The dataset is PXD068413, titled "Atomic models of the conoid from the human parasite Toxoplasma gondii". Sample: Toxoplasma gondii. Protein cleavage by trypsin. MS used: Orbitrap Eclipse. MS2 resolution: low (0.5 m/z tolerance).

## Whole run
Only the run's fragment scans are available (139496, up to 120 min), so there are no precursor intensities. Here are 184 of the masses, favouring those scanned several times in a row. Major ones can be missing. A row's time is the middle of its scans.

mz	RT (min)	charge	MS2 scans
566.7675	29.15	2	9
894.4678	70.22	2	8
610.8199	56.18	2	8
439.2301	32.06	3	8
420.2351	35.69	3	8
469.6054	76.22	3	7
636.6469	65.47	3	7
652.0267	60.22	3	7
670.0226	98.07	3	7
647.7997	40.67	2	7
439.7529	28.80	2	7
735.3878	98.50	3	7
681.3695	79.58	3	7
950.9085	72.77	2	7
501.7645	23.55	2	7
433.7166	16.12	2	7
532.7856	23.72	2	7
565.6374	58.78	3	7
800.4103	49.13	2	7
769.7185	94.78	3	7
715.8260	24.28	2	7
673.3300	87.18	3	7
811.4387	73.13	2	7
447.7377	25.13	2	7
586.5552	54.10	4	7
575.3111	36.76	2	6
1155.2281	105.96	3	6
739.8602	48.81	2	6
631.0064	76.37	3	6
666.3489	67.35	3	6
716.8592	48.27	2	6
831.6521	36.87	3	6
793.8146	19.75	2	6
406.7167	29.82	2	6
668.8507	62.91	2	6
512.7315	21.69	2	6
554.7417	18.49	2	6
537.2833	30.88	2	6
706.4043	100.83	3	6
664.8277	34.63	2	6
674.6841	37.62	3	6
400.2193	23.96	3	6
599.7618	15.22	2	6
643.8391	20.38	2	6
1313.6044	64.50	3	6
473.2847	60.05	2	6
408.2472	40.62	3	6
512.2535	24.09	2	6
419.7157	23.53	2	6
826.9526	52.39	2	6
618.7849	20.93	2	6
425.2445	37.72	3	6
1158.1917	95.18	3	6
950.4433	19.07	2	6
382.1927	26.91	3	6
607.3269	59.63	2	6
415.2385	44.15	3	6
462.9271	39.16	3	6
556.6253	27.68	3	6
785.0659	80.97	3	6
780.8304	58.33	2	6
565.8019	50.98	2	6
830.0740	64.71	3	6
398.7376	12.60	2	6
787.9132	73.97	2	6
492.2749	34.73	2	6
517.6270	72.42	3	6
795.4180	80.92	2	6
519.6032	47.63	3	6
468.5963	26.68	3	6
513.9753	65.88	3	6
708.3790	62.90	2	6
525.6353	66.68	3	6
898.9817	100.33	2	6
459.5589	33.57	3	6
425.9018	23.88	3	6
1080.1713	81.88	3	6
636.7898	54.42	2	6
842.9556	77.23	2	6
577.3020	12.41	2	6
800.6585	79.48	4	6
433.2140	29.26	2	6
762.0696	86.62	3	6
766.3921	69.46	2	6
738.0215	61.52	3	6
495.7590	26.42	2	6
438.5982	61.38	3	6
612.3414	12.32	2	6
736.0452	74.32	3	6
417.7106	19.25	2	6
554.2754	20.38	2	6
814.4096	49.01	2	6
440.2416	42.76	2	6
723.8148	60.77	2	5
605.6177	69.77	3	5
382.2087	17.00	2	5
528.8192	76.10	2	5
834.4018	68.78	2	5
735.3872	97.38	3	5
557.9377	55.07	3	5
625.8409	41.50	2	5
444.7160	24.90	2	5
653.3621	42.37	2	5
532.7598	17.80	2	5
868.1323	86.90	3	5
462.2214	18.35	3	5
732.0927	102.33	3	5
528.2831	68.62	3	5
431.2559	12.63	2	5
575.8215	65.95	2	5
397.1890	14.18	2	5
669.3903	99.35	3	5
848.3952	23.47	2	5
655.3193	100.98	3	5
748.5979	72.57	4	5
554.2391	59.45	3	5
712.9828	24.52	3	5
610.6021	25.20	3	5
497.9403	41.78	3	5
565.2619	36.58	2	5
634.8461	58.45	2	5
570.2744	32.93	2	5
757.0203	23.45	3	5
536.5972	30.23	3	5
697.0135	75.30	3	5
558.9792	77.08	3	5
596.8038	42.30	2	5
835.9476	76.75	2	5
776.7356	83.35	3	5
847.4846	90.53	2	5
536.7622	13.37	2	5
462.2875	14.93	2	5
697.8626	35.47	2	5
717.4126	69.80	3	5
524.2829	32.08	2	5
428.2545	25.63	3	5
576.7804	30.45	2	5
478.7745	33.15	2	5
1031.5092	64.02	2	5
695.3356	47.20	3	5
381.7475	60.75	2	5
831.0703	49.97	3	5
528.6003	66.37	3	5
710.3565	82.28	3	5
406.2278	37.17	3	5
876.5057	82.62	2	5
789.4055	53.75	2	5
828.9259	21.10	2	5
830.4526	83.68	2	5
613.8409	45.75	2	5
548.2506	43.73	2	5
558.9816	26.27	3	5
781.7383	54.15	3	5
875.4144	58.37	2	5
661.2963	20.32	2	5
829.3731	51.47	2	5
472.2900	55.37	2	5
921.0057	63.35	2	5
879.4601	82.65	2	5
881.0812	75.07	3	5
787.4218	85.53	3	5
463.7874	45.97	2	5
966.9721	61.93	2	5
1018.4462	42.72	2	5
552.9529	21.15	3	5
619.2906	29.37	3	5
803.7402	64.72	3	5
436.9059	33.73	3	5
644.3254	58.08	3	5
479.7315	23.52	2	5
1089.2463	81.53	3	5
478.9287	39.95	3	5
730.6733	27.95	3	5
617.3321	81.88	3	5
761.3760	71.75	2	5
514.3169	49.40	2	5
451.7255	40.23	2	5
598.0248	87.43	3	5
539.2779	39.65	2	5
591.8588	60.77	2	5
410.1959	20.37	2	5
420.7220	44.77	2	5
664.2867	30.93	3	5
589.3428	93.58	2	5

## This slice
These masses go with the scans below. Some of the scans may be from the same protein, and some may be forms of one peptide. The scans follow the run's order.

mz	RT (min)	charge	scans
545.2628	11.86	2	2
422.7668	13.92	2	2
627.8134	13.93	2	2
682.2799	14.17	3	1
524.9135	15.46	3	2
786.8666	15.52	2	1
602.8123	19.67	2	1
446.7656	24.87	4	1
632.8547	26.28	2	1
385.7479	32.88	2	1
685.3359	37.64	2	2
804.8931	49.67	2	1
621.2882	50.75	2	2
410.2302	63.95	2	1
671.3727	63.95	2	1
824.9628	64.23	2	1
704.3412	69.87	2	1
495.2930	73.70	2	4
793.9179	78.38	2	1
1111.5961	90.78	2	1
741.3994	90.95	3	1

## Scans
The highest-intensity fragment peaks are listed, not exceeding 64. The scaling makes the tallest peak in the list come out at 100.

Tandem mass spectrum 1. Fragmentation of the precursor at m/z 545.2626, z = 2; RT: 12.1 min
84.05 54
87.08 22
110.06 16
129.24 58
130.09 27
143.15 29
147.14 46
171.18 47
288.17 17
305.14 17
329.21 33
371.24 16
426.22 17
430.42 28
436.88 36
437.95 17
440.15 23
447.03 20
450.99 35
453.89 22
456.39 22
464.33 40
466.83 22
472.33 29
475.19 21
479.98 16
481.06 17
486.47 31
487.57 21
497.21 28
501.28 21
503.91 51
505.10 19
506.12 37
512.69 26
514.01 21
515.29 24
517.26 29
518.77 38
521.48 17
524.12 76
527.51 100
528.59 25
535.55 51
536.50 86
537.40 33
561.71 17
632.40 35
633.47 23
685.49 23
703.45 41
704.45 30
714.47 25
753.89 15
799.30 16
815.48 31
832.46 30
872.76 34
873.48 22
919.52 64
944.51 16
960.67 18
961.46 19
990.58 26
Marked peaks: 329.21 [y3 +PGR]; 430.42 [y4 +T]; 632.40 [y6 +SD]; 703.45 [y7 +A]; 832.46 [y8 +E]; 919.52 [y9 +S]; 990.58 [y10 +A]; 171.18 [b2 +VA]; 143.15 [a2]; 536.50 [prec-H2O^2]
Match: VASEASDTPGR (99%)
Protein: Myosin heavy chain, putative (TGME49_208370, S8FC47)

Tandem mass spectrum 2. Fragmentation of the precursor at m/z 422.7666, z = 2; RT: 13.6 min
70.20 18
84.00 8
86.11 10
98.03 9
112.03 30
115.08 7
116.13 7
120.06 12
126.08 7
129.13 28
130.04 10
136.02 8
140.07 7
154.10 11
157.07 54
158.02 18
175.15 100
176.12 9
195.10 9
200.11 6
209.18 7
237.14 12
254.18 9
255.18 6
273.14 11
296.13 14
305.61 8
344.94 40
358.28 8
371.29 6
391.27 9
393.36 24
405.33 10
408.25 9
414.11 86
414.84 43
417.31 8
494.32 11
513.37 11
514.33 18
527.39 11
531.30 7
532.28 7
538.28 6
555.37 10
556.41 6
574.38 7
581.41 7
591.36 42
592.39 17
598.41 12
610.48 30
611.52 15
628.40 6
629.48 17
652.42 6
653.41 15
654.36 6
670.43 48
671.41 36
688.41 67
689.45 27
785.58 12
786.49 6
Marked peaks: no ion series assigned
Match: no peptide assigned

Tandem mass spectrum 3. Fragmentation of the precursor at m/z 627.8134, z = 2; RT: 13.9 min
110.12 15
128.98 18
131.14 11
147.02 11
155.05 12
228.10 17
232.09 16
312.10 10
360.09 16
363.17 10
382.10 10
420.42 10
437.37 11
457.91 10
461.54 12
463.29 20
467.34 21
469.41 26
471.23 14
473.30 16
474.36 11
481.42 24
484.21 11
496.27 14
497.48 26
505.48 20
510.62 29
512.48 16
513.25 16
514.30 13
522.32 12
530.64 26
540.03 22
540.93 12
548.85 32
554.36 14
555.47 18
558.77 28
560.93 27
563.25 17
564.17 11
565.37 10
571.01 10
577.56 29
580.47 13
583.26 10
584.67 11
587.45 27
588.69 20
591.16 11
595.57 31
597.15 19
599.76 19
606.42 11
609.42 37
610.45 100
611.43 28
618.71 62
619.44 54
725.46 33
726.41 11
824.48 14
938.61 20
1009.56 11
Marked peaks: 232.09 [y2 +GR]; 473.30 [y4 +LQ]; 610.45 [y5 +H]; 725.46 [y6 +D]; 824.48 [y7 +V]; 938.61 [y8 +N]; 1009.56 [y9 +A]; 505.48 [y9^2]; 548.85 [y10^2 +S]; 228.10 [b3-H2O]; 131.14 [a2]; 512.48 [b6-H2O or b10^2]; 618.71 [prec-H2O^2]; 110.12 [imm(H)]; 611.43 [y5 iso1]; 726.41 [y6 iso1]
Match: GTSANVDHLQGR (99%)
Protein: Myosin heavy chain, putative (TGME49_208370, S8FC47)

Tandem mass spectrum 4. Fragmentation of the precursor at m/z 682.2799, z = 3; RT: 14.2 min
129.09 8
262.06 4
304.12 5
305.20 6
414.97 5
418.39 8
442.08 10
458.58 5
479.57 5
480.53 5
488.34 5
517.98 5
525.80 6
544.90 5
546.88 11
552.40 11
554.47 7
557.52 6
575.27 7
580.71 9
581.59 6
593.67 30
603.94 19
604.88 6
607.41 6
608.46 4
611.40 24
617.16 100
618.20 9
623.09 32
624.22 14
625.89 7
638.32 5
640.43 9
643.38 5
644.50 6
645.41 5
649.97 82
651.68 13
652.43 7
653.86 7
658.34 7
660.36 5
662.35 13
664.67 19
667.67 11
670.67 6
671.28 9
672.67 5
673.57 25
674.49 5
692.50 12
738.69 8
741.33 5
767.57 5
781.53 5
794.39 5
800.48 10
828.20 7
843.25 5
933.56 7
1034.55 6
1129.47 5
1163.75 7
Marked peaks: no ion series assigned
Match: none found

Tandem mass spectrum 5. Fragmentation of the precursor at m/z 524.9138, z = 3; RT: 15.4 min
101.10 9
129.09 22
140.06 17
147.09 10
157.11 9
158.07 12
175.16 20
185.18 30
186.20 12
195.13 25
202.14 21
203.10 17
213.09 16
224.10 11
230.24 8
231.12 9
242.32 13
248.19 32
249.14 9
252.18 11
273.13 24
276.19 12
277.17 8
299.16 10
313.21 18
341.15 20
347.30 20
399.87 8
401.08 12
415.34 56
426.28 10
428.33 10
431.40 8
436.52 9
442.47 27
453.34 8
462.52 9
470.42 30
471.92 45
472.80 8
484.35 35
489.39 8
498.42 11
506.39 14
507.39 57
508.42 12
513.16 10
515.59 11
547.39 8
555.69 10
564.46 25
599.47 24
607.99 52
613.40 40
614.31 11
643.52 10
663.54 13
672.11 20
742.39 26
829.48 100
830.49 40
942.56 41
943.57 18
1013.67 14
Marked peaks: 175.16 [y1 +R]; 276.19 [y2 +T]; 347.30 [y3 +A]; 484.35 [y4 +H]; 613.40 [y5 +E]; 742.39 [y6 +E]; 829.48 [y7 +S]; 415.34 [y7^2]; 942.56 [y8 +L]; 471.92 [y8^2]; 1013.67 [y9 +A]; 507.39 [y9^2]; 564.46 [y10^2 +N]; 607.99 [y11^2 +S]; 643.52 [y12^2 +A]; 672.11 [y13^2 +G]; 231.12 [b2 +ET]; 428.33 [b5-H2O]; 614.31 [y5 iso1]; 830.49 [y7 iso1]; 943.57 [y8 iso1]
Match: ETGASNALSEEHATR (99%)
Protein: Myosin heavy chain, putative (TGME49_208370, S8FC47)

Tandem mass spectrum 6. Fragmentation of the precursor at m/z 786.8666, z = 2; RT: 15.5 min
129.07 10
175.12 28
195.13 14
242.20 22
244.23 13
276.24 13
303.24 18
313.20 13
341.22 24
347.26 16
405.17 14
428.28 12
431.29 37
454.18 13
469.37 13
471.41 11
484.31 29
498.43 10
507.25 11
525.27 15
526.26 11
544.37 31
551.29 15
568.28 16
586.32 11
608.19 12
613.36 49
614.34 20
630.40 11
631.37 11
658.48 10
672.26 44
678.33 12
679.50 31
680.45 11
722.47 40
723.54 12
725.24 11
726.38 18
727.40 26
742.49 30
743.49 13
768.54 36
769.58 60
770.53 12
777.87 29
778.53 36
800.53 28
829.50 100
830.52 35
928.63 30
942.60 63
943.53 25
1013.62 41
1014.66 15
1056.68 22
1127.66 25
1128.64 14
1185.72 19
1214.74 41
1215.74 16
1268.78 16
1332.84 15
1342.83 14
The same neutral mass as scan 5, in a different charge state and at about the same time. Recurring here: scan 5's y4, y5, y6, y7, y8, y9, y11^2 and y13^2.
Marked peaks: 175.12 [y1 +R]; 276.24 [y2 +T]; 347.26 [y3 +A]; 484.31 [y4 +H]; 613.36 [y5 +E]; 742.49 [y6 +E]; 829.50 [y7 +S]; 942.60 [y8 +L]; 1013.62 [y9 +A]; 1127.66 [y10 +N]; 1214.74 [y11 +S]; 608.19 [y11^2]; 1342.83 [y13 +GA]; 672.26 [y13^2]; 722.47 [y14^2 +T]; 341.22 [b4-H2O]; 428.28 [b5-H2O]; 726.38 [b8-H2O]; 727.40 [b8-NH3]; 777.87 [prec-H2O^2]; 743.49 [y6 iso1]; 830.52 [y7 iso1]; 1014.66 [y9 iso1]; 1128.64 [y10 iso1]; 1215.74 [y11 iso1]
Match: ETGASNALSEEHATR (99%)
Protein: Myosin heavy chain, putative (TGME49_208370, S8FC47)

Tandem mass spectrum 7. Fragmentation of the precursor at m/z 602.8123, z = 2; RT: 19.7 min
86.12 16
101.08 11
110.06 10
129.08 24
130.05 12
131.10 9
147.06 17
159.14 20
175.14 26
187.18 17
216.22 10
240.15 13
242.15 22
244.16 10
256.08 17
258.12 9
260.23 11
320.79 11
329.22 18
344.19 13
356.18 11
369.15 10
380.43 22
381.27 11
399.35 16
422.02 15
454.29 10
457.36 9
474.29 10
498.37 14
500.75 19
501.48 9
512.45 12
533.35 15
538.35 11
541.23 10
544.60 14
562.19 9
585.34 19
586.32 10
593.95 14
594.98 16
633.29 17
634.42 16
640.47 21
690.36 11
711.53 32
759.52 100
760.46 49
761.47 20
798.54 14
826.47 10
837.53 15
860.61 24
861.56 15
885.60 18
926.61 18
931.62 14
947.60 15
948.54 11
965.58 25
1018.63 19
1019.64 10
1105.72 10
Marked peaks: 175.14 [y1 +R]; 533.35 [y5]; 759.52 [y7 +PE]; 380.43 [y7^2]; 860.61 [y8 +T]; 931.62 [y9 +A]; 1018.63 [y10 +S]; 1105.72 [y11 +S]; 187.18 [b2 +VS]; 159.14 [a2]; 593.95 [prec-H2O^2]; 86.12 [imm(L/I)]; 760.46 [y7 iso1]; 861.56 [y8 iso1]; 1019.64 [y10 iso1]
Match: VSSATPESSLAR (99%)
Protein: Uncharacterized protein (TGME49_250910, S8EVZ7)

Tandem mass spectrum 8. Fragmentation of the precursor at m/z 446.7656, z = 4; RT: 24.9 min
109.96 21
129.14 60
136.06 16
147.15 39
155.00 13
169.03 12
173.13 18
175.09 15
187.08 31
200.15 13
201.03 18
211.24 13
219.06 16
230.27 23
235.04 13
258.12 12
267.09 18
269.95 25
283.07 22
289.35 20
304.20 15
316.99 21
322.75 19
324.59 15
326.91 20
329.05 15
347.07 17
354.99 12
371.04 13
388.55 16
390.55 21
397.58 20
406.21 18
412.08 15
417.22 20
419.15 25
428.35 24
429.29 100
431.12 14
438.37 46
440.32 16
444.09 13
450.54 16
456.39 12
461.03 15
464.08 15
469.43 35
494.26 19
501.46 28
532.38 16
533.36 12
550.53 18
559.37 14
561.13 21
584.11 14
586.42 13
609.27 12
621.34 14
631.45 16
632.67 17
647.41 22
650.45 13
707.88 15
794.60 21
Marked peaks: 175.09 [y1 +R]; 494.26 [y9^2]; 586.42 [y11^2 +AL]; 650.45 [y13^2 +AG]; 269.95 [b3 +LVG]; 326.91 [b4 +G]
Match: LVGGTGAGALSVAVEKKAR (90%)
Protein: Small-subunit processome Utp12 domain-containing protein (TGME49_203370, S8F2W4)

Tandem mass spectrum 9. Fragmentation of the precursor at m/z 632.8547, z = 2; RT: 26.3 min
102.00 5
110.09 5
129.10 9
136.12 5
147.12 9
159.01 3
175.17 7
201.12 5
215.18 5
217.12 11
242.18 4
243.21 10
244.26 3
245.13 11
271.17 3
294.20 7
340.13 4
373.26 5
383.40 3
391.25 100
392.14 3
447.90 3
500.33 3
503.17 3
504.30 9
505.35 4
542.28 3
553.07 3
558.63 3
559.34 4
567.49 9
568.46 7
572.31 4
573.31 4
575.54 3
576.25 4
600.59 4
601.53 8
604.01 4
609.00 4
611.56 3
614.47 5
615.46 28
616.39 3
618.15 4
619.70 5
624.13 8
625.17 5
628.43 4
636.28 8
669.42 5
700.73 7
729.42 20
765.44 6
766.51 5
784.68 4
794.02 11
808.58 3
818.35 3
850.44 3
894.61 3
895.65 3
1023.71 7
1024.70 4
Marked peaks: 175.17 [y1 +R]; 628.43 [y5]; 894.61 [y7 +EH]; 1023.71 [y8 +E]; 242.18 [b2 +LQ]; 271.17 [y2-NH3]; 567.49 [y9-H2O^2]; 624.13 [prec-H2O^2]; 110.09 [imm(H)]; 1024.70 [y8 iso1]
Match: LQEEHQLVLR (90%)
Protein: Myosin heavy chain, putative (TGME49_208370, S8FC47)

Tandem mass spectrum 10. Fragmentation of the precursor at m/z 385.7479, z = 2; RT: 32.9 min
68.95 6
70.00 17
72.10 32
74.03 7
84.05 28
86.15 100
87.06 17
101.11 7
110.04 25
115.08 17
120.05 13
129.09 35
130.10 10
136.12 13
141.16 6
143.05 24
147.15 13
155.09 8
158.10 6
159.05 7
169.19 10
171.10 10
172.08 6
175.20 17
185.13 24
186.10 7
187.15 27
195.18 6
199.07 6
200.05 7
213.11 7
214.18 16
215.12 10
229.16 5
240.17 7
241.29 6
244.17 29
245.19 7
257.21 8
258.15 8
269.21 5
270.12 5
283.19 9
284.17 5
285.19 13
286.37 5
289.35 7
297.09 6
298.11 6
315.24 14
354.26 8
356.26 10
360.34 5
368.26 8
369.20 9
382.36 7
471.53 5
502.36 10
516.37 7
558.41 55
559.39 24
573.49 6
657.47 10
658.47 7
Marked peaks: 147.15 [y1 +K]; 244.17 [y2 +P]; 143.05 [b2 +AA]; 214.18 [b3 +A]; 129.09 [y1-H2O]; 354.26 [y3-H2O]; 382.36 [b5-NH3]; 115.08 [a2]; 70.00 [imm(P)]
Match: AAAKGKPK (80%); else none of these (20%)
Protein: Small-subunit processome Utp12 domain-containing protein (TGME49_203370, S8F2W4), if the peptide is right

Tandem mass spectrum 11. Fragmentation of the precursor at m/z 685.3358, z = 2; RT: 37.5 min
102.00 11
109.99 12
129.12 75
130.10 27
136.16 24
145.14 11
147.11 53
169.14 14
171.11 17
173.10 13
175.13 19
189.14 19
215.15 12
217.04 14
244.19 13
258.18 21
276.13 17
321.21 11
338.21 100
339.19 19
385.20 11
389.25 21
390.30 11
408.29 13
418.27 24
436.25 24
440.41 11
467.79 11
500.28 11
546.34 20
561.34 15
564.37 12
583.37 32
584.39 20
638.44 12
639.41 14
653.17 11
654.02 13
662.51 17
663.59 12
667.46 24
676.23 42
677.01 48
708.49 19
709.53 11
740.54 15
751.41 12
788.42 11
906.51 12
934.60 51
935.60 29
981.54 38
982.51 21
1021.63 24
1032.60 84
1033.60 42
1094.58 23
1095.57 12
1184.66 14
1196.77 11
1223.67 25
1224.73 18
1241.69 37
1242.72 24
Marked peaks: 147.11 [y1 +K]; 276.13 [y2 +E]; 389.25 [y3 +L]; 561.34 [y5 +GD]; 708.49 [y6 +F]; 934.60 [y8 +PE]; 467.79 [y8^2]; 1021.63 [y9 +S]; 1184.66 [y10 +Y]; 1241.69 [y11 +G]; 436.25 [b4]; 662.51 [b6 +PE]; 981.54 [b9 +FGD]; 1094.58 [b10 +L]; 1223.67 [b11 +E]; 129.12 [y1-H2O]; 169.14 [b2-NH3]; 418.27 [b4-H2O]; 321.21 [a3]; 408.29 [a4]; 676.23 [prec-H2O^2]; 136.16 [imm(Y)]; 709.53 [y6 iso1]; 935.60 [y8 iso1]; 982.51 [b9 iso1]; 1095.57 [b10 iso1]; 1224.73 [b11 iso1]; 1242.72 [y11 iso1]
Match: KGYSPEFGDLEK (99%)
Protein: Myosin heavy chain, putative (TGME49_208370, S8FC47)

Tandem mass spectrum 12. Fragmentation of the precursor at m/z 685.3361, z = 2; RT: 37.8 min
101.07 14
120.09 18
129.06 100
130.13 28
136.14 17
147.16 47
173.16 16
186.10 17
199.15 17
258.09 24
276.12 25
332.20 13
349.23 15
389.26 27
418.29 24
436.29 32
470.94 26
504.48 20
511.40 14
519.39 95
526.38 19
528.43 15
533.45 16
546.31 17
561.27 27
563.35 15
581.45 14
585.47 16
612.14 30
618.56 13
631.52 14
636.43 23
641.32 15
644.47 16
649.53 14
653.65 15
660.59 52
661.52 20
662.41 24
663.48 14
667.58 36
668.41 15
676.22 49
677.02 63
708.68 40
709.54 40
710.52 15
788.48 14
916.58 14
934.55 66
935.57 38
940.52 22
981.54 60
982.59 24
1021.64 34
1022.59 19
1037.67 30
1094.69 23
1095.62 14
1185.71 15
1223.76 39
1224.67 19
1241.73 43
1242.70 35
The same precursor as scan 11 and at about the same time. Recurring here: scan 11's y1, y2, y3, y5, y6, y8, y9 and y11.
Marked peaks: 147.16 [y1 +K]; 276.12 [y2 +E]; 389.26 [y3 +L]; 504.48 [y4 +D]; 561.27 [y5 +G]; 708.68 [y6 +F]; 934.55 [y8 +PE]; 1021.64 [y9 +S]; 511.40 [y9^2]; 1241.73 [y11 +GY]; 186.10 [b2 +KG]; 349.23 [b3 +Y]; 436.29 [b4 +S]; 533.45 [b5 +P]; 662.41 [b6 +E]; 981.54 [b9 +FGD]; 1094.69 [b10 +L]; 1223.76 [b11 +E]; 129.06 [y1-H2O]; 916.58 [y8-H2O]; 332.20 [b3-NH3]; 418.29 [b4-H2O]; 644.47 [b6-H2O]; 101.07 [a1]; 676.22 [prec-H2O^2]; 120.09 [imm(F)]; 136.14 [imm(Y)]; 935.57 [y8 iso1]; 982.59 [b9 iso1]; 1022.59 [y9 iso1]; 1095.62 [b10 iso1]; 1224.67 [b11 iso1]; 1242.70 [y11 iso1]
Match: KGYSPEFGDLEK (99%)
Protein: Myosin heavy chain, putative (TGME49_208370, S8FC47)

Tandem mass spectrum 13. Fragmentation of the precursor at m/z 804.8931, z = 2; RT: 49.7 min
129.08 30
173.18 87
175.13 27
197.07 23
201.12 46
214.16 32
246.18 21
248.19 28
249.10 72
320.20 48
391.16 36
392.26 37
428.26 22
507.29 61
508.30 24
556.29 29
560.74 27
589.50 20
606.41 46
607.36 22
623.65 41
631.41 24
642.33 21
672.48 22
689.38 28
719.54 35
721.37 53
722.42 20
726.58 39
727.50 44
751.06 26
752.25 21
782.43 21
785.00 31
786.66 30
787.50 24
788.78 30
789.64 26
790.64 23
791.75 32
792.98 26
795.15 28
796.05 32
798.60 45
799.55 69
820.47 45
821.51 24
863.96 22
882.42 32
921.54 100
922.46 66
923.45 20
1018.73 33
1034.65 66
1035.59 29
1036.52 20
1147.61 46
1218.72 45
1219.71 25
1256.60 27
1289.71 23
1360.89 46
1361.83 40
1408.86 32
Marked peaks: 248.19 [y2 +TK]; 689.38 [y6]; 1018.73 [y9 +TEV]; 1147.61 [y10 +E]; 1218.72 [y11 +A]; 1289.71 [y12 +A]; 1360.89 [y13 +A]; 249.10 [b2 +TM(+15.99)]; 320.20 [b3 +A]; 391.16 [b4 +A]; 129.08 [y1-H2O]; 672.48 [y6-NH3]; 796.05 [prec-H2O^2]; 1219.71 [y11 iso1]; 1361.83 [y13 iso1]
Match: TM(+15.99)AAAETEVEQLATK (99%)
Protein: Myosin heavy chain, putative (TGME49_208370, S8FC47)

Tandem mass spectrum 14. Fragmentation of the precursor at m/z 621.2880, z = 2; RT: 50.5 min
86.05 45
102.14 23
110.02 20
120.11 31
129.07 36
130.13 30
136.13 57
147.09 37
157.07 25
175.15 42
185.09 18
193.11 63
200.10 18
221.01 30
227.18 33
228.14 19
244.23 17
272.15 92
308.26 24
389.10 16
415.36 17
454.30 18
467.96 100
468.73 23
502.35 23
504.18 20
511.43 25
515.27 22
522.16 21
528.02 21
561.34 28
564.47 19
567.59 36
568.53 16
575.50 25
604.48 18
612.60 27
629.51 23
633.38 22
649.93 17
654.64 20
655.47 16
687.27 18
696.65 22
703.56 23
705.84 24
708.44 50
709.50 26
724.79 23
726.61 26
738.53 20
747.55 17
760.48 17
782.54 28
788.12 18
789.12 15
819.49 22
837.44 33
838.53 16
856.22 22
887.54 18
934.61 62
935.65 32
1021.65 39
Against scan 11, this peptide measures about 128.10 Da lighter. Shared peaks include scan 11's y1, y3, y5, y6, y8, y8^2 and y9. Shifted by that mass: that scan's b4 to 308.26 (b3 here).
Marked peaks: 147.09 [y1 +K]; 389.10 [y3 +LE]; 504.18 [y4 +D]; 561.34 [y5 +G]; 708.44 [y6 +F]; 837.44 [y7 +E]; 934.61 [y8 +P]; 467.96 [y8^2]; 1021.65 [y9 +S]; 511.43 [y9^2]; 221.01 [b2 +GY]; 308.26 [b3 +S]; 738.53 [b7]; 129.07 [y1-H2O]; 193.11 [a2]; 612.60 [prec-H2O^2]; 86.05 [imm(L/I)]; 120.11 [imm(F)]; 136.13 [imm(Y)]; 709.50 [y6 iso1]; 838.53 [y7 iso1]; 935.65 [y8 iso1]
Match: GYSPEFGDLEK (99%)
Protein: Myosin heavy chain, putative (TGME49_208370, S8FC47)

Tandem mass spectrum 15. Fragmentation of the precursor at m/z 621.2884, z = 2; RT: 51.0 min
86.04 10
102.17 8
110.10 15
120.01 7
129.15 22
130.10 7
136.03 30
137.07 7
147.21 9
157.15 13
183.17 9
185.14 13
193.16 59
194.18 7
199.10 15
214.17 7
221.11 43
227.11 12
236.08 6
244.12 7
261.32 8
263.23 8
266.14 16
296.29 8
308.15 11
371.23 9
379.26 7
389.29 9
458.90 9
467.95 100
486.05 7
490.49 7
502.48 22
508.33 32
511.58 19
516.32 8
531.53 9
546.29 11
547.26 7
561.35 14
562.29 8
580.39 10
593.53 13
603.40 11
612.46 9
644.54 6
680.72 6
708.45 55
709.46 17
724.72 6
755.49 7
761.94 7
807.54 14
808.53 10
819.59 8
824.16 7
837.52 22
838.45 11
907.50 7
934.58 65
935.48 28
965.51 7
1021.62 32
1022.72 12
The same precursor as scan 14 and at about the same time. The peaks in common include scan 14's y3, y5, y6, y7, y8, y8^2, y9 and y9^2.
Marked peaks: 147.21 [y1 +K]; 389.29 [y3 +LE]; 561.35 [y5 +GD]; 708.45 [y6 +F]; 837.52 [y7 +E]; 934.58 [y8 +P]; 467.95 [y8^2]; 1021.62 [y9 +S]; 511.58 [y9^2]; 221.11 [b2 +GY]; 308.15 [b3 +S]; 129.15 [y1-H2O]; 371.23 [y3-H2O]; 502.48 [y9-H2O^2]; 516.32 [b5-H2O]; 193.16 [a2]; 612.46 [prec-H2O^2]; 86.04 [imm(L/I)]; 136.03 [imm(Y)]; 709.46 [y6 iso1]; 838.45 [y7 iso1]; 935.48 [y8 iso1]; 1022.72 [y9 iso1]
Match: GYSPEFGDLEK (99%)
Protein: Myosin heavy chain, putative (TGME49_208370, S8FC47)

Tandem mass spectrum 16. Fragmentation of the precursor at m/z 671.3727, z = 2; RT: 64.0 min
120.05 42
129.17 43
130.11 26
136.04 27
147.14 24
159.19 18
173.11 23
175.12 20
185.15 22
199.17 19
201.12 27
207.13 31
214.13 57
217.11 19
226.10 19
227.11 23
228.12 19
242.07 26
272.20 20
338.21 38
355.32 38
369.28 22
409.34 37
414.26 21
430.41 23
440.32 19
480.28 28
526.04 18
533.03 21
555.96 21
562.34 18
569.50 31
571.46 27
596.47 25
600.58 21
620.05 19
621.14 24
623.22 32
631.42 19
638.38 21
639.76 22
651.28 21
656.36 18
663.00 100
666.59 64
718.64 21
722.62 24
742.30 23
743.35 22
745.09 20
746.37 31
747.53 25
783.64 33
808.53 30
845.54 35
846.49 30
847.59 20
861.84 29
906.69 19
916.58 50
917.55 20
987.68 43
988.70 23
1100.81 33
Marked peaks: 147.14 [y1 +K]; 631.42 [y6]; 746.37 [y7 +D]; 845.54 [y8 +V]; 916.58 [y9 +A]; 987.68 [y10 +A]; 1100.81 [y11 +L]; 242.07 [b2 +QL]; 355.32 [b3 +L]; 596.47 [b6 +AAV]; 129.17 [y1-H2O]; 201.12 [y2-NH3]; 338.21 [b3-NH3]; 409.34 [b4-NH3]; 480.28 [b5-NH3]; 214.13 [a2]; 917.55 [y9 iso1]; 988.70 [y10 iso1]
Match: QLLAAVDNIADAK (99%)
Protein: Myosin heavy chain, putative (TGME49_208370, S8FC47)

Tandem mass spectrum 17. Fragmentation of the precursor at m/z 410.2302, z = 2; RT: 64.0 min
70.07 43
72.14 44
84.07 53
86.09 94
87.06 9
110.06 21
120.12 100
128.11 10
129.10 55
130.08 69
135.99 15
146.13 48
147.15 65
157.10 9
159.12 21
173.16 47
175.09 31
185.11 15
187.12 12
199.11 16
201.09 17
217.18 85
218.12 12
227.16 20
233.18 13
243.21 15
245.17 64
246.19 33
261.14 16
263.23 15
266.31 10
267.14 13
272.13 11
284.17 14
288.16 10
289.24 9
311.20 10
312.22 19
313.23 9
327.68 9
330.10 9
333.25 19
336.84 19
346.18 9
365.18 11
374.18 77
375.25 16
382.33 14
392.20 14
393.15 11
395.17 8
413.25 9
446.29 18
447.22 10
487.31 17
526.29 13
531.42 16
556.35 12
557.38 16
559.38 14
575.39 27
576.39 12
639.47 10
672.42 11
Marked peaks: no ion series assigned
Match: no reliable match

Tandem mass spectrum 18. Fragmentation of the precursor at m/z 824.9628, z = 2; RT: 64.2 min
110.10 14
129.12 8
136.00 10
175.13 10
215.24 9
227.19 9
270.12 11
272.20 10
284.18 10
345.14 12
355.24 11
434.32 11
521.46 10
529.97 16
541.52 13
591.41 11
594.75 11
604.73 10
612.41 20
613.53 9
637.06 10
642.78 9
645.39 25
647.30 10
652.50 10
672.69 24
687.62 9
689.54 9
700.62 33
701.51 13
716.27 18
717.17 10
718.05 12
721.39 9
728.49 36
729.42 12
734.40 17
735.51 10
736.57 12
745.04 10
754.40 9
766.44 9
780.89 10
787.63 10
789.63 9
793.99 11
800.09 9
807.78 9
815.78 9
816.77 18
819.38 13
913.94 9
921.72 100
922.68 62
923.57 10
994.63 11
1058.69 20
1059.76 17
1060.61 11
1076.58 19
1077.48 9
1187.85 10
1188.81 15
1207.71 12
Marked peaks: 175.13 [y1 +R]; 272.20 [y2 +P]; 541.52 [y5 +GIV]; 612.41 [y6 +A]; 921.72 [y9 +PVI]; 1058.69 [y10 +H]; 529.97 [y10^2]; 1187.85 [y11 +E]; 672.69 [y13^2 +GV]; 716.27 [y14^2 +S]; 789.63 [y15^2 +F]; 591.41 [b6]; 728.49 [b7 +H]; 345.14 [b4-H2O]; 434.32 [a5]; 700.62 [a7]; 110.10 [imm(H)]; 613.53 [y6 iso1]; 729.42 [b7 iso1]; 922.68 [y9 iso1]
Match: AFSGVEHPVIAGIVPR (99%)
Protein: Myosin heavy chain, putative (TGME49_208370, S8FC47)

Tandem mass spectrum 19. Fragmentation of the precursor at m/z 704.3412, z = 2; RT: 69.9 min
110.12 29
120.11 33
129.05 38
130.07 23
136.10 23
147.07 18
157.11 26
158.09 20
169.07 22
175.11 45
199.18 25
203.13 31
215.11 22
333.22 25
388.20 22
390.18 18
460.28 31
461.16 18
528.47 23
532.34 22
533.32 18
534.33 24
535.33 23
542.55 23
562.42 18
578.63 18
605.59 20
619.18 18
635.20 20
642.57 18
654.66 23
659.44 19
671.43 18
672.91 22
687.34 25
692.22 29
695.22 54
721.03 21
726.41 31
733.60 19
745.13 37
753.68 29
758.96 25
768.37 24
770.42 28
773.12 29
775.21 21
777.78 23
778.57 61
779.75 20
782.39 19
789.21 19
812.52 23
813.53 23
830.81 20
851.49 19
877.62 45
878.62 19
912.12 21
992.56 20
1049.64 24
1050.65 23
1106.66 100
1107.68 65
Marked peaks: 534.33 [y4]; 778.57 [y6 +DE]; 877.62 [y7 +V]; 992.56 [y8 +D]; 1049.64 [y9 +G]; 1106.66 [y10 +G]; 203.13 [b2 +SD]; 745.13 [b8]; 157.11 [y1-H2O]; 388.20 [a5]; 175.11 [y1 or a2]; 695.22 [prec-H2O^2]; 120.11 [imm(F)]; 779.75 [y6 iso1]; 878.62 [y7 iso1]; 1107.68 [y10 iso1]
Match: SDVGGDVDEFVLR (99%)
Protein: Myosin heavy chain, putative (TGME49_208370, S8FC47)

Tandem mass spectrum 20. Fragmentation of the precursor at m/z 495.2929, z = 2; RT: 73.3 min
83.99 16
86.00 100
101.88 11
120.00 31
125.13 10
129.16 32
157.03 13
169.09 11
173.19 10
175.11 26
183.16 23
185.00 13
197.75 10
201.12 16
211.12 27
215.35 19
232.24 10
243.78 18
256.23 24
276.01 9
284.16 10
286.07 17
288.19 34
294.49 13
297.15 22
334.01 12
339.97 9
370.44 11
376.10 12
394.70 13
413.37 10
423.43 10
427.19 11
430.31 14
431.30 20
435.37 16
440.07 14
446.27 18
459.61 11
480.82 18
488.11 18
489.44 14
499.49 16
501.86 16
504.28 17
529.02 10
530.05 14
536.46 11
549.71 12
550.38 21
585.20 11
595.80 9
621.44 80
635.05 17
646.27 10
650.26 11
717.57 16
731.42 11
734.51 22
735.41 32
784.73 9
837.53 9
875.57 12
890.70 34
Marked peaks: 175.11 [y1 +R]; 288.19 [y2 +L]; 550.38 [y4 +FD]; 621.44 [y5 +A]; 734.51 [y6 +L]; 890.70 [y8 +GV]; 157.03 [b2 +VG]; 256.23 [b3 +V]; 129.16 [a2]; 86.00 [imm(L/I)]; 120.00 [imm(F)]
Match: VGVLAFDLR (99%)
Protein: Uncharacterized protein (TGME49_250910, S8EVZ7)

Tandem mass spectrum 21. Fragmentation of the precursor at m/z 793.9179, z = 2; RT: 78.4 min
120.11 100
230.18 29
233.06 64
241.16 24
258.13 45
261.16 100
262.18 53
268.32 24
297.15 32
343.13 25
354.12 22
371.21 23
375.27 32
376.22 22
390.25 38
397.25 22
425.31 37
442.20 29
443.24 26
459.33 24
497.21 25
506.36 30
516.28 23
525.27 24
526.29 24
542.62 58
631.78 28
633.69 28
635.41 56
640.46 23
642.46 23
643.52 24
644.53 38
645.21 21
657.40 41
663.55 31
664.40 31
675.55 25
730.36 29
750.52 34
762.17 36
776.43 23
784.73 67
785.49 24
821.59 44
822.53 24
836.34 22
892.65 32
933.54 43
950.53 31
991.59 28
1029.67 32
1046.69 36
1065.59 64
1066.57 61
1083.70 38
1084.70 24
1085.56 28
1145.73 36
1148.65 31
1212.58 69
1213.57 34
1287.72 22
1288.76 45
Marked peaks: 390.25 [y3 +NEK]; 675.55 [y6 +ALT]; 933.54 [y8 +EE]; 1046.69 [y9 +I]; 1145.73 [y10 +V]; 258.13 [b2 +QE]; 371.21 [b3 +L]; 442.20 [b4 +A]; 241.16 [b2-NH3]; 354.12 [b3-NH3]; 425.31 [b4-NH3]; 230.18 [a2]; 343.13 [a3]; 784.73 [prec-H2O^2]
Match: QELAVIEEALTNEK (98%)
Protein: Myosin heavy chain, putative (TGME49_208370, S8FC47)

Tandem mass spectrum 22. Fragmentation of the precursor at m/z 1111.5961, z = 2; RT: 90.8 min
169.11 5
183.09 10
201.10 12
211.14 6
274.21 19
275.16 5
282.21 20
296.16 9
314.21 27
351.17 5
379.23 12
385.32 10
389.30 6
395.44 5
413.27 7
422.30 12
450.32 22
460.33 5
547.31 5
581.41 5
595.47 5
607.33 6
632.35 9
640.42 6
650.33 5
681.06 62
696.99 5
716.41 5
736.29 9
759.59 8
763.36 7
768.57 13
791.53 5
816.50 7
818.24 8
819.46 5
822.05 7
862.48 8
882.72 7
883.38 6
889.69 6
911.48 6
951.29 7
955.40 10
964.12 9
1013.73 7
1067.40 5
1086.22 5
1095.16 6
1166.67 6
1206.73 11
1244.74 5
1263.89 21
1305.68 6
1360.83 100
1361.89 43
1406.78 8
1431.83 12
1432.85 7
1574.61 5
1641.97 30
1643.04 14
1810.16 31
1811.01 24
Marked peaks: 640.42 [y6]; 911.48 [y9 +LSA]; 1166.67 [y12 +PSA]; 1263.89 [y13 +P]; 632.35 [y13^2]; 1360.83 [y14 +P]; 681.06 [y14^2]; 1431.83 [y15 +A]; 716.41 [y15^2]; 1641.97 [y17 +PL]; 1810.16 [y19 +PA]; 955.40 [y20^2 +V]; 201.10 [b2 +EA]; 314.21 [b3 +L]; 413.27 [b4 +V]; 581.41 [b6 +PA]; 791.53 [b8 +PL]; 862.48 [b9 +A]; 389.30 [y4-NH3]; 183.09 [b2-H2O]; 296.16 [b3-H2O]; 395.44 [b4-H2O]; 1406.78 [b15-H2O]; 385.32 [a4]; 1361.89 [y14 iso1]; 1432.85 [y15 iso1]; 1643.04 [y17 iso1]; 1811.01 [y19 iso1]
Match: EALVPAPLAPPPSALSAFSSSGR (90%)
Protein: Small-subunit processome Utp12 domain-containing protein (TGME49_203370, S8F2W4)

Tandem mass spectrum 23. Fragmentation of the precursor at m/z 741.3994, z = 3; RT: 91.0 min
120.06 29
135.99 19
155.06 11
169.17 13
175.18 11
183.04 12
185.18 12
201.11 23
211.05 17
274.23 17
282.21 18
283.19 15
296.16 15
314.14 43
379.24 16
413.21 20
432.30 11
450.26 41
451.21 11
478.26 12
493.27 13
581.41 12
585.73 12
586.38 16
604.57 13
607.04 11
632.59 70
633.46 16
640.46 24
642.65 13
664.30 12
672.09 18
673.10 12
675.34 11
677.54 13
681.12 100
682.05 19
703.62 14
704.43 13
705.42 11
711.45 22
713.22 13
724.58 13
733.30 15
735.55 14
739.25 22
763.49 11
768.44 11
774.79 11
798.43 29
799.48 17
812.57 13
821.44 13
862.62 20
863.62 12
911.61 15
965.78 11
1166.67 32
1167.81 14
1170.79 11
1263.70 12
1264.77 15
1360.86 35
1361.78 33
The same neutral mass as scan 22, at another charge and at about the same time. The peaks in common include that scan's b9, y6, y9, y12, y13, y13^2, y14 and y14^2.
Marked peaks: 175.18 [y1 +R]; 493.27 [y5]; 640.46 [y6 +F]; 711.45 [y7 +A]; 798.43 [y8 +S]; 911.61 [y9 +L]; 1166.67 [y12 +PSA]; 1263.70 [y13 +P]; 632.59 [y13^2]; 1360.86 [y14 +P]; 681.12 [y14^2]; 821.44 [y17^2 +PLA]; 201.11 [b2 +EA]; 314.14 [b3 +L]; 413.21 [b4 +V]; 581.41 [b6 +PA]; 862.62 [b9 +PLA]; 713.22 [b15^2]; 672.09 [y14-H2O^2]; 296.16 [b3-H2O]; 735.55 [prec-H2O^3]; 120.06 [imm(F)]; 799.48 [y8 iso1]; 863.62 [b9 iso1]; 1167.81 [y12 iso1]; 1361.78 [y14 iso1]
Match: EALVPAPLAPPPSALSAFSSSGR (99%)
Protein: Small-subunit processome Utp12 domain-containing protein (TGME49_203370, S8F2W4)

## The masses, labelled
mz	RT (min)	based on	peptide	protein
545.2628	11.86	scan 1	VASEASDTPGR	Myosin heavy chain, putative (S8FC47)
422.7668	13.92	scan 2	unknown	-
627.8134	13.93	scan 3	GTSANVDHLQGR	Myosin heavy chain, putative (S8FC47)
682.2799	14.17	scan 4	unknown	-
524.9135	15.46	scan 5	ETGASNALSEEHATR	Myosin heavy chain, putative (S8FC47)
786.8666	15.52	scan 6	ETGASNALSEEHATR	Myosin heavy chain, putative (S8FC47)
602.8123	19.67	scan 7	VSSATPESSLAR	Uncharacterized protein (S8EVZ7)
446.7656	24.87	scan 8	LVGGTGAGALSVAVEKKAR	Small-subunit processome Utp12 domain-containing protein (S8F2W4)
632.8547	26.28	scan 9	LQEEHQLVLR	Myosin heavy chain, putative (S8FC47)
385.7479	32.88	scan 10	AAAKGKPK (uncertain)	Small-subunit processome Utp12 domain-containing protein (S8F2W4), if the peptide is right
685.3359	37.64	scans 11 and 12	KGYSPEFGDLEK	Myosin heavy chain, putative (S8FC47)
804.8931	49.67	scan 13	TM(+15.99)AAAETEVEQLATK	Myosin heavy chain, putative (S8FC47)
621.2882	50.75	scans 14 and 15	GYSPEFGDLEK	Myosin heavy chain, putative (S8FC47)
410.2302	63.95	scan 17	unknown	-
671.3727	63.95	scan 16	QLLAAVDNIADAK	Myosin heavy chain, putative (S8FC47)
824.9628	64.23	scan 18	AFSGVEHPVIAGIVPR	Myosin heavy chain, putative (S8FC47)
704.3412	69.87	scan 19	SDVGGDVDEFVLR	Myosin heavy chain, putative (S8FC47)
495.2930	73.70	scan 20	VGVLAFDLR	Uncharacterized protein (S8EVZ7)
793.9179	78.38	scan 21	QELAVIEEALTNEK	Myosin heavy chain, putative (S8FC47)
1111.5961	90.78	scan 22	EALVPAPLAPPPSALSAFSSSGR	Small-subunit processome Utp12 domain-containing protein (S8F2W4)
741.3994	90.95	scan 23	EALVPAPLAPPPSALSAFSSSGR	Small-subunit processome Utp12 domain-containing protein (S8F2W4)

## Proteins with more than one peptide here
- Scans 1, 3, 5, 6, 9, 11, 12, 13, 14, 15, 16, 18, 19 and 21: 11 peptides of Myosin heavy chain, putative (TGME49_208370, S8FC47). These scans cover residues 134-146, 509-518, 577-589, 612-626, 912-925 and 1002-1067 of its 1124 residues.
- Scans 7 and 20: 2 peptides of Uncharacterized protein (TGME49_250910, S8EVZ7). These scans cover residues 276-287 and 445-453 of its 496 residues.
- Scans 8, 22 and 23: 2 peptides of Small-subunit processome Utp12 domain-containing protein (TGME49_203370, S8F2W4). These scans cover residues 11-33 and 273-291 of its 774 residues. Scan 10 may belong here too.